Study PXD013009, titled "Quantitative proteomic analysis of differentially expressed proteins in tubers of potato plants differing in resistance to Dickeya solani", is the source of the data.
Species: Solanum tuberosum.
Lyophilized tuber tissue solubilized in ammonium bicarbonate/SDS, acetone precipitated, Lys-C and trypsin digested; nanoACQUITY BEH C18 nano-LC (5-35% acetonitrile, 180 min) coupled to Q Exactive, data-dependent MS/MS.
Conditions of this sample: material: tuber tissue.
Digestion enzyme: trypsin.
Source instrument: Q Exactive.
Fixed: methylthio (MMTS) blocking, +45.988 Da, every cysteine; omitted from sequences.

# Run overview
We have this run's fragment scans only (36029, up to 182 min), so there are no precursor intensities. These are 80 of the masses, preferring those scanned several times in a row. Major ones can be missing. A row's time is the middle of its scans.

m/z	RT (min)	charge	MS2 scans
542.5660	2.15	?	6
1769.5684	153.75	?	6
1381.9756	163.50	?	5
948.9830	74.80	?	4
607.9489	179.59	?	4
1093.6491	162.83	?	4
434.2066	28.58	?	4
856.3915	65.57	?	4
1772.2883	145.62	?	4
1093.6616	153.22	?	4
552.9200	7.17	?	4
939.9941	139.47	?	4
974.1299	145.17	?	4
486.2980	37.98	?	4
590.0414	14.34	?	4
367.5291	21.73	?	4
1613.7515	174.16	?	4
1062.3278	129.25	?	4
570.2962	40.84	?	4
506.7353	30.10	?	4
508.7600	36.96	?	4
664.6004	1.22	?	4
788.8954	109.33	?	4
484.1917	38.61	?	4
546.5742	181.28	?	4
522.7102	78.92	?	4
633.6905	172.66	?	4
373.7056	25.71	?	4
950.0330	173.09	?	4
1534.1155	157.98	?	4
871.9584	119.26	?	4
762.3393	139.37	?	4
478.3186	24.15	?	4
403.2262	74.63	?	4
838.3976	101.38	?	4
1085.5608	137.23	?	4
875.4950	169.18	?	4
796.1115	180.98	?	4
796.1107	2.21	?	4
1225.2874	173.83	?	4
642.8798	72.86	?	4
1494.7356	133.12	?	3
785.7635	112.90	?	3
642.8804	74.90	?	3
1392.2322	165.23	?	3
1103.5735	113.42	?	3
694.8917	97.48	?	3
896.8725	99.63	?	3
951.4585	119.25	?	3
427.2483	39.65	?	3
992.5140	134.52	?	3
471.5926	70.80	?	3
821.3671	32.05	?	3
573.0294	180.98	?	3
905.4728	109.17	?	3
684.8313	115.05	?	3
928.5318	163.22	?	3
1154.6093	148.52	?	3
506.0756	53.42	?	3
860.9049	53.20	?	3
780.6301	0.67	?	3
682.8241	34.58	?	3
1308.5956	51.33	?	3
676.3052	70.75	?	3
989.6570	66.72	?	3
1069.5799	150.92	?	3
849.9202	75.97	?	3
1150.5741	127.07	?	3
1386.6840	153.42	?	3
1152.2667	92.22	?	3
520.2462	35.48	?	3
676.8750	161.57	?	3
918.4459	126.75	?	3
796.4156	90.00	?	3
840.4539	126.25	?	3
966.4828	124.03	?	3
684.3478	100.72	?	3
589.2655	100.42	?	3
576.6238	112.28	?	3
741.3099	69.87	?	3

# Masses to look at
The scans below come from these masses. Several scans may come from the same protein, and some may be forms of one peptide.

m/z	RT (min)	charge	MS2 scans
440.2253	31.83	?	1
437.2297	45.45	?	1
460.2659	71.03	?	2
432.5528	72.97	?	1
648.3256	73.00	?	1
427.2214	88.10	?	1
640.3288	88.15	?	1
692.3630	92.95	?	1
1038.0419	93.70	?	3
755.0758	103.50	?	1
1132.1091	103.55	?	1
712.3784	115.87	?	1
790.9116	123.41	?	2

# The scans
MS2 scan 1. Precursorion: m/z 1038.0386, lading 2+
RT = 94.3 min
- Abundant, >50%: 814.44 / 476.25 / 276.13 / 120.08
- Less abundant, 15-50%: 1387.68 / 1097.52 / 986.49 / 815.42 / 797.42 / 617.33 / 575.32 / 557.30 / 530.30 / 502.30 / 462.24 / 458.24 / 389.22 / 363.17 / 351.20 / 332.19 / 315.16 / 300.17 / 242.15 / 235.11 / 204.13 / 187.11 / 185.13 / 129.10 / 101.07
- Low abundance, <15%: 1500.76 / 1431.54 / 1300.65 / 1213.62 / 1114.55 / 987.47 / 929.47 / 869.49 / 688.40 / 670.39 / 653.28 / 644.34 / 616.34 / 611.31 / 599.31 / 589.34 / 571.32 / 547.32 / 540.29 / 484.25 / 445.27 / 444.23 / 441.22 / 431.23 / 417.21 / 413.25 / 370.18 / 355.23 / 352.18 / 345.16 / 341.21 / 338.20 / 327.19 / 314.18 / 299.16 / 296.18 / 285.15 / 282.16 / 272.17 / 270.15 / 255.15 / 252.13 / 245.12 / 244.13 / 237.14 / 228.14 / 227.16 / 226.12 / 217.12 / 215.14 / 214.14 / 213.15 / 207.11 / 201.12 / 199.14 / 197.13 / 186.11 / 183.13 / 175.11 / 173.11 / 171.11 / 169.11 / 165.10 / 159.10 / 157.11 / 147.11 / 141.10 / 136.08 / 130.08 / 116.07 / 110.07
Ions assigned:
204.13	y2+ +GK
332.19	y3+ +Q
502.30	y5+ +GL
616.34	y6+ +N
814.44	y8+ +PT
929.47	y9+ +D
986.49	y10+ +G
1114.55	y11+ +Q
1213.62	y12+ +V
1300.65	y13+ +S
1387.68	y14+ +S
1500.76	y15+ +I
187.11	b2+ +VS
462.24	b4+ +FQ
575.32	b5+ +L
688.40	b6+ +I
314.18	y3-H2O+
315.16	y3-NH3+
599.31	y6-NH3+
797.42	y8-NH3+
1097.52	y11-NH3+
444.23	b4-H2O+
557.30	b5-H2O+
670.39	b6-H2O+
547.32	a5+
285.15	int(VQG)
363.17	int(SFQ)
389.22	int(FQL)
476.25	int(SFQL)
611.31	int(PTNGLQ)
120.08	imm F
Interpretation: VSFQLISSVQGDPTNGLQGK
Assignment confidence: confident

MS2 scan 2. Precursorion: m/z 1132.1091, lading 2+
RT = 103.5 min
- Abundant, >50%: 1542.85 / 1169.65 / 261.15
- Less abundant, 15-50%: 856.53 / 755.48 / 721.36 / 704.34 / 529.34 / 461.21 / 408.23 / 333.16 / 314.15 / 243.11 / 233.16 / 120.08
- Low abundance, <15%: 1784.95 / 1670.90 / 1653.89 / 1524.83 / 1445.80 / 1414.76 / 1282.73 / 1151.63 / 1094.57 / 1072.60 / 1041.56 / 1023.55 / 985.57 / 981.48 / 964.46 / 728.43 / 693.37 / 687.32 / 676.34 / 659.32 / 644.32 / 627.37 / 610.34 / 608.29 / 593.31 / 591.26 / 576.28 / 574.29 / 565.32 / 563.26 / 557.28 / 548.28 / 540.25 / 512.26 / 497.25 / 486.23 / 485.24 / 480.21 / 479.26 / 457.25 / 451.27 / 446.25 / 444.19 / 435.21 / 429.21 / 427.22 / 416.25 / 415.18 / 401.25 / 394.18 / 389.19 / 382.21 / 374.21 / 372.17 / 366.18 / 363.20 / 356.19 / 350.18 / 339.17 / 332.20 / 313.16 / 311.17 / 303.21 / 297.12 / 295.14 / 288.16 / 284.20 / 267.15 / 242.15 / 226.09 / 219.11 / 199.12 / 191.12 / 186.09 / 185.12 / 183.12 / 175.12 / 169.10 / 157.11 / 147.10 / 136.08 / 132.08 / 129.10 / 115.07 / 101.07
Ions assigned:
303.21	y2+ +RK
755.48	y6+
856.53	y7+ +T
985.57	y8+ +E
1072.60	y9+ +S
1169.65	y10+ +P
1282.73	y11+ +L
1445.80	y12+ +Y
1542.85	y13+ +P
1670.90	y14+ +Q
1784.95	y15+ +N
408.23	b3+ +IFF
479.26	b4+ +A
593.31	b5+ +N
721.36	b6+ +Q
981.48	b8+ +PY
1094.57	b9+ +L
129.10	y1-H2O+
1151.63	y10-H2O+
1524.83	y13-H2O+
1653.89	y14-NH3+
576.28	b5-NH3+
704.34	b6-NH3+
964.46	b8-NH3+
451.27	a4+
565.32	a5+
693.37	a6+
186.09	int(AN)
191.12	int(FA-CO)
219.11	int(FA)
243.11	int(NQ)
267.15	int(FF-CO)
295.14	int(FF)
314.15	int(ANQ)
333.16	int(FAN)
366.18	int(FFA)
374.21	int(PYL)
415.18	int(PSET)
461.21	int(FANQ)
101.07	imm Q
120.08	imm F
136.08	imm Y
Interpretation: IFFANQPYLPSETPELLRK
Assignment confidence: confident

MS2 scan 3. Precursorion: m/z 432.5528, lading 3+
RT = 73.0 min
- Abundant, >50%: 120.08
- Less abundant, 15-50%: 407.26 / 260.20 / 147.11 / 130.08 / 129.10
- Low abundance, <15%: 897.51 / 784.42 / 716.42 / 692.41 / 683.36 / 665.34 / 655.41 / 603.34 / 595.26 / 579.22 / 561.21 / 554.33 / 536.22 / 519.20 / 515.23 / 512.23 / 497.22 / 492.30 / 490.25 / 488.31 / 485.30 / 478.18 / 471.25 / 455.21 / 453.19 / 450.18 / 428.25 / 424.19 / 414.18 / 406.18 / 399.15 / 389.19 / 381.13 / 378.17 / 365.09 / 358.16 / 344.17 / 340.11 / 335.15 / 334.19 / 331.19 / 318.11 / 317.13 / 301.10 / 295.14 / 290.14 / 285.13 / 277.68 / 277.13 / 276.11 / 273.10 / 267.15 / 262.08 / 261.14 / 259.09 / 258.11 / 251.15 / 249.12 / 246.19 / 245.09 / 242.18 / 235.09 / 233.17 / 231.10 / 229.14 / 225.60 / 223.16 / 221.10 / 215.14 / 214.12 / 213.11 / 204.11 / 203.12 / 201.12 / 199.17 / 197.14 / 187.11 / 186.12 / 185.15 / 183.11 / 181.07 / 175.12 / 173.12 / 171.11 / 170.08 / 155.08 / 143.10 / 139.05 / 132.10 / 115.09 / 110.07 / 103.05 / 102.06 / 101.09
Ions assigned:
147.11	y1+ +K
260.20	y2+ +L
407.26	y3+ +F
554.33	y4+ +F
277.68	y4++
784.42	y6+ +TE
897.51	y7+ +I
262.08	b2+ +NM[Oxidation]
399.15	b3+ +H
512.23	b4+ +I
129.10	y1-H2O+
381.13	b3-H2O+
595.26	b5-H2O+
215.14	int(IT)
295.14	int(FF)
378.17	int(TEF)
406.18	int(EFF-H2O)
424.19	int(EFF)
110.07	imm H
120.08	imm F
Interpretation: NM[Oxidation]HITEFFLK
Assignment confidence: confident

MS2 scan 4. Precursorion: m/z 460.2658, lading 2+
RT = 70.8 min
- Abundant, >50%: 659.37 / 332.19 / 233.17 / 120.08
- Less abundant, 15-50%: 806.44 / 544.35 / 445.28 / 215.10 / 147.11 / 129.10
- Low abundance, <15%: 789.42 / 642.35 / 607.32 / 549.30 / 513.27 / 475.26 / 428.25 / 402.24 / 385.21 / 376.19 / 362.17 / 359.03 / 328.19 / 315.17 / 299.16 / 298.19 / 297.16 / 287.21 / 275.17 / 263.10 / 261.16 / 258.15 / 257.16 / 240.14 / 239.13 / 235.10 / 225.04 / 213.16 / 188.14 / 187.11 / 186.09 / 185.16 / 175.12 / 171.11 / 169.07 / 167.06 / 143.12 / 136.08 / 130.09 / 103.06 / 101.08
Ions assigned:
147.11	y1+ +K
275.17	y2+ +Q
332.19	y3+ +G
445.28	y4+ +L
544.35	y5+ +V
659.37	y6+ +D
806.44	y7+ +F
261.16	b2+ +IF
376.19	b3+ +D
475.26	b4+ +V
130.09	y1-NH3+
257.16	y2-H2O+
258.15	y2-NH3+
315.17	y3-NH3+
428.25	y4-NH3+
642.35	y6-NH3+
789.42	y7-NH3+
233.17	a2+
143.12	int(LG-CO)
171.11	int(LG)
187.11	int(DV-CO)
215.10	int(DV)
263.10	int(FD)
328.19	int(DVL)
362.17	int(FDV)
385.21	int(DVLG)
120.08	imm F
Interpretation: IFDVLGQK
Assignment confidence: confident

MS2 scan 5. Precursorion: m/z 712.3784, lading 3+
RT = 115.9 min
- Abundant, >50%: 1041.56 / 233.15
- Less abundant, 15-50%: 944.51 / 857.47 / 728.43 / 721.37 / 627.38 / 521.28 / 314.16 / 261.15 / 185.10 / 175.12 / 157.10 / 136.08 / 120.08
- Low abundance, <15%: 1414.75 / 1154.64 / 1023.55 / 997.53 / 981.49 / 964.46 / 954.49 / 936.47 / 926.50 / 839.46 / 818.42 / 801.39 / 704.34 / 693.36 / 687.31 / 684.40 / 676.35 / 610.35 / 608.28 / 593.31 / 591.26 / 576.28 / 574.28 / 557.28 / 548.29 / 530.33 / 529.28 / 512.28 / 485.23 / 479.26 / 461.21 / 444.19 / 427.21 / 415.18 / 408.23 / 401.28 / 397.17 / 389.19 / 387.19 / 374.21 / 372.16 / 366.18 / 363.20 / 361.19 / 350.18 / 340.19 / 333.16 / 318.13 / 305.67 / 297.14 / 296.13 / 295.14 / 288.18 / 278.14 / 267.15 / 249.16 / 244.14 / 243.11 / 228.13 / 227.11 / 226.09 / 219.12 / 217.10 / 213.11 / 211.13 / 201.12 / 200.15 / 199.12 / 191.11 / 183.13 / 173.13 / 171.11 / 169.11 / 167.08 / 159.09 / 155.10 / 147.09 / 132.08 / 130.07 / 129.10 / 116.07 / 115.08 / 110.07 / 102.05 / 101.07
Relative to scan 2, the neutral mass is about 128.09 Da lighter. Recurring here: that scan's b3+, b4+, b5+, b6+ and b8+. Moved by the same mass: that scan's y6+ to 627.38 (y5+ here), y7+ to 728.43 (y6+ here), y8+ to 857.47 (y7+ here), y9+ to 944.51 (y8+ here), y10+ to 1041.56 (y9+ here).
Ions assigned:
175.12	y1+ +R
530.33	y4+ +ELL
627.38	y5+ +P
728.43	y6+ +T
857.47	y7+ +E
944.51	y8+ +S
1041.56	y9+ +P
521.28	y9++
1154.64	y10+ +L
1414.75	y12+ +PY
408.23	b3+ +IFF
479.26	b4+ +A
593.31	b5+ +N
721.37	b6+ +Q
818.42	b7+ +P
981.49	b8+ +Y
839.46	y7-H2O+
926.50	y8-H2O+
1023.55	y9-H2O+
512.28	y9-H2O++
576.28	b5-NH3+
704.34	b6-NH3+
801.39	b7-NH3+
964.46	b8-NH3+
267.15	int(FF-CO)
295.14	int(FF)
318.13	int(SET)
333.16	int(FAN)
340.19	int(PEL)
366.18	int(FFA)
374.21	int(PYL)
415.18	int(PSET)
461.21	int(FANQ)
101.07	imm Q
102.05	imm E
120.08	imm F
136.08	imm Y
Interpretation: IFFANQPYLPSETPELLR
Assignment confidence: confident

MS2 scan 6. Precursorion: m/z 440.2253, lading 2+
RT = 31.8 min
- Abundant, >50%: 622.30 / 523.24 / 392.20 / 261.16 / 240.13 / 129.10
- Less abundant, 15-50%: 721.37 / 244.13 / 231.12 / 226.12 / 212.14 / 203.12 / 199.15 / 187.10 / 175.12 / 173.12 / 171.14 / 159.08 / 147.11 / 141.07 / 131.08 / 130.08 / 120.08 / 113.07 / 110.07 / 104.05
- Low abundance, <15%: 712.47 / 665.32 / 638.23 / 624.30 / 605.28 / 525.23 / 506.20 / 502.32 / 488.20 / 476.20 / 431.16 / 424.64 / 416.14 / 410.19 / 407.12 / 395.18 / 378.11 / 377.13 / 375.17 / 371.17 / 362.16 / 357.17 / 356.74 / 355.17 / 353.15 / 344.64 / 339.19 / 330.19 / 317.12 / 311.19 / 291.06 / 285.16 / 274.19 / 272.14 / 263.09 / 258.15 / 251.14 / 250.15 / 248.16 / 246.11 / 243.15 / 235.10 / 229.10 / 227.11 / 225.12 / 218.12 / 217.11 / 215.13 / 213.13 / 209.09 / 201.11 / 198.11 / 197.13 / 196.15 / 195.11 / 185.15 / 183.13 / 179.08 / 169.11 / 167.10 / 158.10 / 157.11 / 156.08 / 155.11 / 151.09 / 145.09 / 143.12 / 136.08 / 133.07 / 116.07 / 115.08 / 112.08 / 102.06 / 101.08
Ions assigned:
147.11	y1+ +K
261.16	y2+ +N
392.20	y3+ +M
523.24	y4+ +M
622.30	y5+ +V
721.37	y6+ +V
258.15	b3+ +GTV
129.10	y1-H2O+
243.15	y2-H2O+
244.13	y2-NH3+
375.17	y3-NH3+
605.28	y5-NH3+
240.13	b3-H2O+
131.08	a2+
330.19	int(VVM)
362.16	int(VMM)
377.13	int(MMN)
104.05	imm M
Interpretation: GTVVMMNK
Assignment confidence: confident

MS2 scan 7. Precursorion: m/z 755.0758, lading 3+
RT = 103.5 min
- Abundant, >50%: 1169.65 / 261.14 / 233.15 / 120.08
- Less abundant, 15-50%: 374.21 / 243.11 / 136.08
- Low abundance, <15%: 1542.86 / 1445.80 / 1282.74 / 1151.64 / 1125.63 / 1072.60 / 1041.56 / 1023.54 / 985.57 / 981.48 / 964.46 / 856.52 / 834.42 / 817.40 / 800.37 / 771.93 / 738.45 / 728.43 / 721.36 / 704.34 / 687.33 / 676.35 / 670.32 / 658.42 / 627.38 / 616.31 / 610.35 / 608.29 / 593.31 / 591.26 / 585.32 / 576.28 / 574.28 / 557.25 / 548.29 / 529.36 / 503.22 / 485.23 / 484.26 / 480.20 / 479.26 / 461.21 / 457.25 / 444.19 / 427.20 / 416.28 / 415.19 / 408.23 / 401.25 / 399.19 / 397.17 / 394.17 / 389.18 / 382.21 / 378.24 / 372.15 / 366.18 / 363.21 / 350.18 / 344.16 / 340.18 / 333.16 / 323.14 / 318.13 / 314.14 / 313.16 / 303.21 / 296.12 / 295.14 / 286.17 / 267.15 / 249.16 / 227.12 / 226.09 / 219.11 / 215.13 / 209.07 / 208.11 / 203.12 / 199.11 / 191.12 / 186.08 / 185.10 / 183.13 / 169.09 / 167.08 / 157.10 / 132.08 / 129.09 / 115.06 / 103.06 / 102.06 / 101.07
Same neutral mass as scan 2, in a different charge state and at about the same time. The peaks in common include that scan's y2+, y7+, y8+, y9+, y10+, y11+, y12+ and y13+.
Ions assigned:
303.21	y2+ +RK
658.42	y5+ +ELL
378.24	y6++ +P
856.52	y7+ +T
985.57	y8+ +E
1072.60	y9+ +S
1169.65	y10+ +P
585.32	y10++
1282.74	y11+ +L
1445.80	y12+ +Y
1542.86	y13+ +P
771.93	y13++
408.23	b3+ +IFF
479.26	b4+ +A
593.31	b5+ +N
721.36	b6+ +Q
981.48	b8+ +PY
738.45	y6-NH3+
1151.64	y10-H2O+
576.28	b5-NH3+
704.34	b6-NH3+
964.46	b8-NH3+
318.13	int(SET)
333.16	int(FAN)
366.18	int(FFA)
374.21	int(PYL)
389.18	int(QPY)
461.21	int(FANQ)
687.33	int(PYLPSE)
101.07	imm Q
120.08	imm F
136.08	imm Y
Interpretation: IFFANQPYLPSETPELLRK
Assignment confidence: confident

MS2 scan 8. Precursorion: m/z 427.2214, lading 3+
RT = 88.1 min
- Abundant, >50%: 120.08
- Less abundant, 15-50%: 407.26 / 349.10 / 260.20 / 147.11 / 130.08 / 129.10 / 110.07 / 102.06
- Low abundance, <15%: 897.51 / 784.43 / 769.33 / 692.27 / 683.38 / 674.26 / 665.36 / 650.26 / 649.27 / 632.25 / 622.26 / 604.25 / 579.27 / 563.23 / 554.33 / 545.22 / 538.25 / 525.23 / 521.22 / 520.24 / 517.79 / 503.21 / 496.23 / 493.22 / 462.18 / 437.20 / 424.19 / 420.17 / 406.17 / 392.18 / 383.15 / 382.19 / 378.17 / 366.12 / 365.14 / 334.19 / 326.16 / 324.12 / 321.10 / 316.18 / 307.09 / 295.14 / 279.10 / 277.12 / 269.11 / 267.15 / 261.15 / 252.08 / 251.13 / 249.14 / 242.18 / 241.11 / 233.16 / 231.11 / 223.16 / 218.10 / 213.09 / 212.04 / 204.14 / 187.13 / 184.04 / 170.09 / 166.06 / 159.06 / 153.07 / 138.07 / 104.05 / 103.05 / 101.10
Against scan 3, this peptide measures about 15.99 Da lighter. Shared peaks include that scan's y1+, y2+, y3+, y4+, y6+ and y7+. Moved by the same mass: scan 3's b3+ to 383.15, b4+ to 496.23.
Ions assigned:
147.11	y1+ +K
260.20	y2+ +L
407.26	y3+ +F
204.14	y3++
554.33	y4+ +F
683.38	y5+ +E
784.43	y6+ +T
897.51	y7+ +I
517.79	y8++ +H
383.15	b3+ +NMH
496.23	b4+ +I
437.20	b7++ +TEF
129.10	y1-H2O+
242.18	y2-H2O+
665.36	y5-H2O+
365.14	b3-H2O+
366.12	b3-NH3+
579.27	b5-H2O+
218.10	a2+
267.15	int(FF-CO)
269.11	int(MH)
295.14	int(FF)
378.17	int(TEF)
382.19	int(MHI)
406.17	int(EFF-H2O)
424.19	int(EFF)
525.23	int(TEFF)
102.06	imm E
104.05	imm M
110.07	imm H
120.08	imm F
Interpretation: NMHITEFFLK
Assignment confidence: confident

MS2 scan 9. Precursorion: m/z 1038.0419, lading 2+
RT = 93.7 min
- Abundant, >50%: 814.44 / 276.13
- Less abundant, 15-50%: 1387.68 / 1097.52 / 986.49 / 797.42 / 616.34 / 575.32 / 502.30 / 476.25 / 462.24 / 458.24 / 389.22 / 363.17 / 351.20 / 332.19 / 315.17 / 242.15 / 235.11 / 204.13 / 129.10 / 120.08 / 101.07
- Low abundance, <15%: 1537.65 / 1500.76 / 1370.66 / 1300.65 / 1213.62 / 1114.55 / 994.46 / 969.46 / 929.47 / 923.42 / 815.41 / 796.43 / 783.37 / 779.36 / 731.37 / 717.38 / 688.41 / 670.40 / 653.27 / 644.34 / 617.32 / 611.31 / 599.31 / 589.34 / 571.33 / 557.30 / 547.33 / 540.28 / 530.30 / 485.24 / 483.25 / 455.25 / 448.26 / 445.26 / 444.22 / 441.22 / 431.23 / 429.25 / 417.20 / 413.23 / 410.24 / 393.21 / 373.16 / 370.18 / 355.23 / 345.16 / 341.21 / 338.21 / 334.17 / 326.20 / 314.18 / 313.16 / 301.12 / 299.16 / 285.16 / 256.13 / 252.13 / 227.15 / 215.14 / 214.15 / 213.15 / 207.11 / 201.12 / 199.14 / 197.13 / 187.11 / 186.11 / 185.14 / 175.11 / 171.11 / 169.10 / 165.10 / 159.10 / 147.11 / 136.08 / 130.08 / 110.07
The same precursor as scan 1. Recurring here: that scan's y8+, y9+, y10+, y11+, y12+, y13+, y14+ and y15+.
Ions assigned:
204.13	y2+ +GK
332.19	y3+ +Q
502.30	y5+ +GL
616.34	y6+ +N
717.38	y7+ +T
814.44	y8+ +P
929.47	y9+ +D
986.49	y10+ +G
1114.55	y11+ +Q
1213.62	y12+ +V
1300.65	y13+ +S
1387.68	y14+ +S
1500.76	y15+ +I
187.11	b2+ +VS
334.17	b3+ +F
462.24	b4+ +Q
575.32	b5+ +L
688.41	b6+ +I
314.18	y3-H2O+
315.17	y3-NH3+
599.31	y6-NH3+
796.43	y8-H2O+
797.42	y8-NH3+
969.46	y10-NH3+
485.24	y10-NH3++
1097.52	y11-NH3+
1370.66	y14-NH3+
444.22	b4-H2O+
557.30	b5-H2O+
670.40	b6-H2O+
547.33	a5+
207.11	int(SF-CO)
235.11	int(SF)
242.15	int(QL)
276.13	int(FQ)
285.16	int(VQG)
345.16	int(SFQ-H2O)
363.17	int(SFQ)
389.22	int(FQL)
476.25	int(SFQL)
611.31	int(PTNGLQ)
120.08	imm F
Interpretation: VSFQLISSVQGDPTNGLQGK
Assignment confidence: confident

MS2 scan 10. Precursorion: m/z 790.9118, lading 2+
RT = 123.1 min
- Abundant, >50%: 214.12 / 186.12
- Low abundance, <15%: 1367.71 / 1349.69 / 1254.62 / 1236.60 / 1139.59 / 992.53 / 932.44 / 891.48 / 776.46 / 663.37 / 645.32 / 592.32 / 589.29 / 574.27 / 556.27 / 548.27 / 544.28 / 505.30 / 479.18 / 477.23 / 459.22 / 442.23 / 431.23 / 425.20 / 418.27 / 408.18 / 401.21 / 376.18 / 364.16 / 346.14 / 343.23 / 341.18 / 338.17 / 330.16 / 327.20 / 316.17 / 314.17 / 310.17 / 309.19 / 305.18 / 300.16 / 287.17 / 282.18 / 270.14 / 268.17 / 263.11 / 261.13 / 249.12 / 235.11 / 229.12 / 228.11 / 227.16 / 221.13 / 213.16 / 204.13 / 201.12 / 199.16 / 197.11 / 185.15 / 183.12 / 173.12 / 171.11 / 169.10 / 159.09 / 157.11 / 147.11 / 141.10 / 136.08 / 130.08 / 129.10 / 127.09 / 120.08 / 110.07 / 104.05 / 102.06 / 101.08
Ions assigned:
147.11	y1+ +K
204.13	y2+ +G
305.18	y3+ +T
418.27	y4+ +L
505.30	y5+ +S
592.32	y6+ +S
663.37	y7+ +A
776.46	y8+ +L
891.48	y9+ +D
992.53	y10+ +T
1139.59	y11+ +F
1254.62	y12+ +D
1367.71	y13+ +L
214.12	b2+ +NV
327.20	b3+ +L
442.23	b4+ +D
589.29	b5+ +F
129.10	y1-H2O+
287.17	y3-H2O+
1236.60	y12-H2O+
1349.69	y13-H2O+
309.19	b3-H2O+
310.17	b3-NH3+
425.20	b4-NH3+
186.12	a2+
221.13	int(FT-CO)
229.12	int(LD)
249.12	int(FT)
300.16	int(DLA)
330.16	int(TDL)
477.23	int(LDFT)
479.18	int(DFTD)
120.08	imm F
Interpretation: NVLDFTDLASSLTGK
Assignment confidence: confident

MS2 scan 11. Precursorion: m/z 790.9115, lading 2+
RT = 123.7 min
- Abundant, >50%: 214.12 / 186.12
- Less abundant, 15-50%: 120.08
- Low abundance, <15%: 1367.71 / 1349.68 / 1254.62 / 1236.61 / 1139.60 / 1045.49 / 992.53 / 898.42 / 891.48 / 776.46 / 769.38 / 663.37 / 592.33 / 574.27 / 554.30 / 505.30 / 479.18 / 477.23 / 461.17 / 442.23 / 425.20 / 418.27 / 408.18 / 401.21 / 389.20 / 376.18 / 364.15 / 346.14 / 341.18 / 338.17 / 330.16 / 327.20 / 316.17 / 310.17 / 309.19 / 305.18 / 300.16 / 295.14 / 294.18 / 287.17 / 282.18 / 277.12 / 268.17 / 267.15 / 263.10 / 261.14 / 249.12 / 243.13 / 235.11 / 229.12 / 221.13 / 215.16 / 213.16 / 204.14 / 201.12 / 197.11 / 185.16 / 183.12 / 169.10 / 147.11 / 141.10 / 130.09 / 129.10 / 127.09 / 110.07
The same precursor as scan 10. Recurring here: scan 10's y6+, y7+, y8+, y9+, y10+, y11+, y12+ and y13+.
Ions assigned:
147.11	y1+ +K
204.14	y2+ +G
305.18	y3+ +T
418.27	y4+ +L
505.30	y5+ +S
592.33	y6+ +S
663.37	y7+ +A
776.46	y8+ +L
891.48	y9+ +D
992.53	y10+ +T
1139.60	y11+ +F
1254.62	y12+ +D
1367.71	y13+ +L
214.12	b2+ +NV
327.20	b3+ +L
442.23	b4+ +D
129.10	y1-H2O+
130.09	y1-NH3+
287.17	y3-H2O+
1236.61	y12-H2O+
309.19	b3-H2O+
425.20	b4-NH3+
186.12	a2+
201.12	int(SL)
213.16	int(VL)
221.13	int(FT-CO)
229.12	int(LD)
235.11	int(DF-CO)
249.12	int(FT)
263.10	int(DF)
300.16	int(DLA)
330.16	int(TDL)
346.14	int(DFT-H2O)
364.15	int(DFT)
389.20	int(SSLT)
401.21	int(TDLA)
477.23	int(LDFT)
479.18	int(DFTD)
120.08	imm F
Interpretation: NVLDFTDLASSLTGK
Assignment confidence: confident

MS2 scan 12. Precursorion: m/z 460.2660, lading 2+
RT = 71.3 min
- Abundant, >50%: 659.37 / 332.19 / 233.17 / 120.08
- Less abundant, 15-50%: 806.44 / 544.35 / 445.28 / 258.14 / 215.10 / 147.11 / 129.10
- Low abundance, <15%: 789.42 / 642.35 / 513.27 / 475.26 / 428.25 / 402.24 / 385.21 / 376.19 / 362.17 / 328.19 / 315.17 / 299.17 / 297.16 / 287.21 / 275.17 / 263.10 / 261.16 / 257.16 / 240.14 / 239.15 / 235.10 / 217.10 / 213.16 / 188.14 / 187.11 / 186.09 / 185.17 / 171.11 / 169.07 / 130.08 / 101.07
The same precursor as scan 4. Shared peaks include scan 4's b4+, y1+, y2+, y3+, y4+, y5+, y6+ and y7+.
Ions assigned:
147.11	y1+ +K
275.17	y2+ +Q
332.19	y3+ +G
445.28	y4+ +L
544.35	y5+ +V
659.37	y6+ +D
806.44	y7+ +F
261.16	b2+ +IF
376.19	b3+ +D
475.26	b4+ +V
130.08	y1-NH3+
257.16	y2-H2O+
258.14	y2-NH3+
315.17	y3-NH3+
428.25	y4-NH3+
642.35	y6-NH3+
789.42	y7-NH3+
233.17	a2+
171.11	int(LG)
186.09	int(GQ)
187.11	int(DV-CO)
215.10	int(DV)
263.10	int(FD)
299.17	int(LGQ)
328.19	int(DVL)
362.17	int(FDV)
385.21	int(DVLG)
120.08	imm F
Interpretation: IFDVLGQK
Assignment confidence: confident

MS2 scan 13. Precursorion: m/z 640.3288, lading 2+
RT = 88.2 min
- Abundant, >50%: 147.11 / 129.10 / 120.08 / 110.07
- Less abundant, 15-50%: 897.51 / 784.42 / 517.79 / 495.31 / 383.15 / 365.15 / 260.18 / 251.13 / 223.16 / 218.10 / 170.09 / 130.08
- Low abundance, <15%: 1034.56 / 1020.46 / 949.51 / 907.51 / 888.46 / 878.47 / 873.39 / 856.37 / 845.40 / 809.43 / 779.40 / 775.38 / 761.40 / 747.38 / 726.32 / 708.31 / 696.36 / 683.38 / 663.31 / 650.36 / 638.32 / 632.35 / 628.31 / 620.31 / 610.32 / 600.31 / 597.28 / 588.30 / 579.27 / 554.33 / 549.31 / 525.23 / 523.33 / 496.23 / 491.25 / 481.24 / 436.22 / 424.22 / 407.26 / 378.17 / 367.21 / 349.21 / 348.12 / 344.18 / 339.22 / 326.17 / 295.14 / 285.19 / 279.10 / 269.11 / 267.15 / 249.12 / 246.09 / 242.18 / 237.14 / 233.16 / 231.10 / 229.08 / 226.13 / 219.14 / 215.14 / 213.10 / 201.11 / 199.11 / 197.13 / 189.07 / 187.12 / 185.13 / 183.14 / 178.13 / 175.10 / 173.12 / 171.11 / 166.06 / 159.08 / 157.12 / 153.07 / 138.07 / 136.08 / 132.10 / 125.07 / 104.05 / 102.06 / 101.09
Same neutral mass as scan 8, at another charge and at about the same time. Shared peaks include that scan's b4+, y1+, y3+, y4+, y5+, y6+, y7+ and y8++.
Ions assigned:
147.11	y1+ +K
407.26	y3+ +FL
554.33	y4+ +F
683.38	y5+ +E
784.42	y6+ +T
897.51	y7+ +I
1034.56	y8+ +H
517.79	y8++
246.09	b2+ +NM
383.15	b3+ +H
496.23	b4+ +I
597.28	b5+ +T
726.32	b6+ +E
873.39	b7+ +F
1020.46	b8+ +F
129.10	y1-H2O+
130.08	y1-NH3+
579.27	b5-H2O+
708.31	b6-H2O+
856.37	b7-NH3+
218.10	a2+
845.40	a7+
215.14	int(IT)
231.10	int(TE)
267.15	int(FF-CO)
295.14	int(FF)
326.17	int(ITE-H2O)
344.18	int(ITE)
378.17	int(TEF)
481.24	int(HITE)
491.25	int(ITEF)
525.23	int(TEFF)
102.06	imm E
104.05	imm M
110.07	imm H
120.08	imm F
Interpretation: NMHITEFFLK
Assignment confidence: confident

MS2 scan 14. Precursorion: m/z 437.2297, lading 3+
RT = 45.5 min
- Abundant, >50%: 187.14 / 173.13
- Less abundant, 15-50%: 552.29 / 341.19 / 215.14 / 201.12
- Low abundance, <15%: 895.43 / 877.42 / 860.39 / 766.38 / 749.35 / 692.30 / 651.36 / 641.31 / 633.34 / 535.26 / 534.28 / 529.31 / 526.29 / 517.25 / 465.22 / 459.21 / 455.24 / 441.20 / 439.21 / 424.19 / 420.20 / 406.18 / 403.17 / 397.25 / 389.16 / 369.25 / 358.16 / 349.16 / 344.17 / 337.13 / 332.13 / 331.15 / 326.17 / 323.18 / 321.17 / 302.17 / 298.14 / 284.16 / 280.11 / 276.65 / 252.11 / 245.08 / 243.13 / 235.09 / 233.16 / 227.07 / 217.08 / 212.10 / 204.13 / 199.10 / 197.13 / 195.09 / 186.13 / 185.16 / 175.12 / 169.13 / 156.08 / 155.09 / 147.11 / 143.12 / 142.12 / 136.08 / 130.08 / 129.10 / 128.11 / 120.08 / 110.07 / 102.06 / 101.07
Ions assigned:
147.11	y1+ +K
204.13	y2+ +G
341.19	y3+ +H
455.24	y4+ +N
552.29	y5+ +P
276.65	y5++
651.36	y6+ +V
766.38	y7+ +D
895.43	y8+ +E
201.12	b2+ +SL
302.17	b3+ +T
129.10	y1-H2O+
186.13	y2-H2O+
323.18	y3-H2O+
535.26	y5-NH3+
877.42	y8-H2O+
439.21	y8-H2O++
284.16	b3-H2O+
397.25	b4-H2O+
526.29	b5-H2O+
641.31	b6-H2O+
173.13	a2+
187.14	int(LT-CO)
195.09	int(HG)
197.13	int(VP)
212.10	int(PN)
215.14	int(LT)
243.13	int(LE)
245.08	int(ED)
252.11	int(NH)
349.16	int(PNH)
358.16	int(LED)
406.18	int(PNHG)
441.20	int(EDVP)
459.21	int(TLED)
102.06	imm E
110.07	imm H
Interpretation: SLTLEDVPNHGK
Assignment confidence: confident

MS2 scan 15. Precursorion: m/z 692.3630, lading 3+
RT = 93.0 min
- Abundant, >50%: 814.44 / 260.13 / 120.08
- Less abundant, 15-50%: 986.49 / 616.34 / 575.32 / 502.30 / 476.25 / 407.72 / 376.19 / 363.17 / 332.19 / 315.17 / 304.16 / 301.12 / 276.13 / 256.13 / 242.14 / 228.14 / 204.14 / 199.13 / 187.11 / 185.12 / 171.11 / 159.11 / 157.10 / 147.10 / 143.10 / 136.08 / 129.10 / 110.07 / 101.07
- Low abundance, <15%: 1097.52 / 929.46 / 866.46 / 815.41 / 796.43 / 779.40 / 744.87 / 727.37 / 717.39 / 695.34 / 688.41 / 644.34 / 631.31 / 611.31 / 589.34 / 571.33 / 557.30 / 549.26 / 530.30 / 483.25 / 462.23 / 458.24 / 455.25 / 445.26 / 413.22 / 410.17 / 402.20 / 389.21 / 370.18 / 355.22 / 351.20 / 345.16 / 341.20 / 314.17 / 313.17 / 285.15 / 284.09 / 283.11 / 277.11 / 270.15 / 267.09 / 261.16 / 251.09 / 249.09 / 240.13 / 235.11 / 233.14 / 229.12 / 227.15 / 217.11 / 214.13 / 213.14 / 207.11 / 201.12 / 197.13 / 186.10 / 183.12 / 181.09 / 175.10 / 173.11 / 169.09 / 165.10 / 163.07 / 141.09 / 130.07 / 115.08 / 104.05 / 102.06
The same neutral mass as scan 9, at another charge. Shared peaks include scan 9's y2+, y3+, y5+, y6+, y7+, y8+, y9+ and y10+.
Ions assigned:
204.14	y2+ +GK
332.19	y3+ +Q
502.30	y5+ +GL
616.34	y6+ +N
717.39	y7+ +T
814.44	y8+ +P
407.72	y8++
929.46	y9+ +D
986.49	y10+ +G
187.11	b2+ +VS
462.23	b4+ +FQ
575.32	b5+ +L
688.41	b6+ +I
315.17	y3-NH3+
796.43	y8-H2O+
1097.52	y11-NH3+
549.26	y11-NH3++
557.30	b5-H2O+
301.12	int(QGD)
363.17	int(SFQ)
402.20	int(SSVQ)
413.22	int(NGLQ)
476.25	int(SFQL)
611.31	int(PTNGLQ)
120.08	imm F
Interpretation: VSFQLISSVQGDPTNGLQGK
Assignment confidence: confident

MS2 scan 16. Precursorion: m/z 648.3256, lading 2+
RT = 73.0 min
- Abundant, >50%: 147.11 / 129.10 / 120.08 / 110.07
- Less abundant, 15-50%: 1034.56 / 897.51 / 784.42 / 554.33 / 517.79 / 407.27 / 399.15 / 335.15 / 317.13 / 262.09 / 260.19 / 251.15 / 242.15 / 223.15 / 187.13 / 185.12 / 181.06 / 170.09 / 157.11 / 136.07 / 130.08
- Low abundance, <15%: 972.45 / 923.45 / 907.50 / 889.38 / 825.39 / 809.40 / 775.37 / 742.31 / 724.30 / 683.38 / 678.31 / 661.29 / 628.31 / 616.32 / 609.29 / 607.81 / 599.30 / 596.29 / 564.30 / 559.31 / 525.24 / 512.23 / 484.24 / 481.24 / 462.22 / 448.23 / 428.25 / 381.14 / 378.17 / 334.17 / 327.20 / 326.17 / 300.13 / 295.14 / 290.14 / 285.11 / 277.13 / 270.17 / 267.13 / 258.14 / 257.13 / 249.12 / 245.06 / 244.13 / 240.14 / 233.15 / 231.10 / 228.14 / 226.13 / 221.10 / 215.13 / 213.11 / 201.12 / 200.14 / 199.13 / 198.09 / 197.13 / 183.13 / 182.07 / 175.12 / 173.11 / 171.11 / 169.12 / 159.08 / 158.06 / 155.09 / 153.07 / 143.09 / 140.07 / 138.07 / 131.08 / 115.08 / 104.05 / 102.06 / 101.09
The same neutral mass as scan 3, at another charge and at about the same time. Shared peaks include scan 3's b2+, b3+, b4+, y1+, y3+, y4+, y6+ and y7+.
Ions assigned:
147.11	y1+ +K
407.27	y3+ +FL
554.33	y4+ +F
683.38	y5+ +E
784.42	y6+ +T
897.51	y7+ +I
1034.56	y8+ +H
517.79	y8++
262.09	b2+ +NM[Oxidation]
399.15	b3+ +H
512.23	b4+ +I
742.31	b6+ +TE
889.38	b7+ +F
129.10	y1-H2O+
130.08	y1-NH3+
335.15	b3-CH4SO+
381.14	b3-H2O+
448.23	b4-CH4SO+
724.30	b6-H2O+
825.39	b7-CH4SO+
972.45	b8-CH4SO+
484.24	a4+
378.17	int(TEF)
481.24	int(HITE)
525.24	int(TEFF)
102.06	imm E
104.05	imm M
110.07	imm H
120.08	imm F
Interpretation: NM[Oxidation]HITEFFLK
Assignment confidence: confident

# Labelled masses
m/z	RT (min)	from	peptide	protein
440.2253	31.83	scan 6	GTVVMMNK	LOX1.8 (or a close relative)
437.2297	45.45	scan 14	SLTLEDVPNHGK	LOX1.8 (or a close relative)
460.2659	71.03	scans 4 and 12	IFDVLGQK	LOX1.8 (or a close relative)
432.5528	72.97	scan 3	NM[Oxidation]HITEFFLK	LOX1.8 (or a close relative)
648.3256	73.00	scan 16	NM[Oxidation]HITEFFLK	LOX1.8 (or a close relative)
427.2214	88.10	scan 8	NMHITEFFLK	LOX1.8 (or a close relative)
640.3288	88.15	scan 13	NMHITEFFLK	LOX1.8 (or a close relative)
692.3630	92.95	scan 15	VSFQLISSVQGDPTNGLQGK	LOX1.8 (or a close relative)
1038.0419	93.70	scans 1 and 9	VSFQLISSVQGDPTNGLQGK	LOX1.8 (or a close relative)
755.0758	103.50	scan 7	IFFANQPYLPSETPELLRK	LOX1.8 (or a close relative)
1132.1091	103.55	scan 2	IFFANQPYLPSETPELLRK	LOX1.8 (or a close relative)
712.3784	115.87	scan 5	IFFANQPYLPSETPELLR	LOX1.8 (or a close relative)
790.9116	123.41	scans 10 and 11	NVLDFTDLASSLTGK	LOX1.8 (or a close relative)

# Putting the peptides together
- Scans 1, 2, 3, 4, 5, 6, 7, 8, 9, 10, 11, 12, 13, 14, 15 and 16: 8 peptides of Probable linoleate 9S-lipoxygenase 8 (LOX1.8, O22508). These scans cover residues 21-71, 116-137 and 157-175 of its 861 residues. Each could also come from a close relative.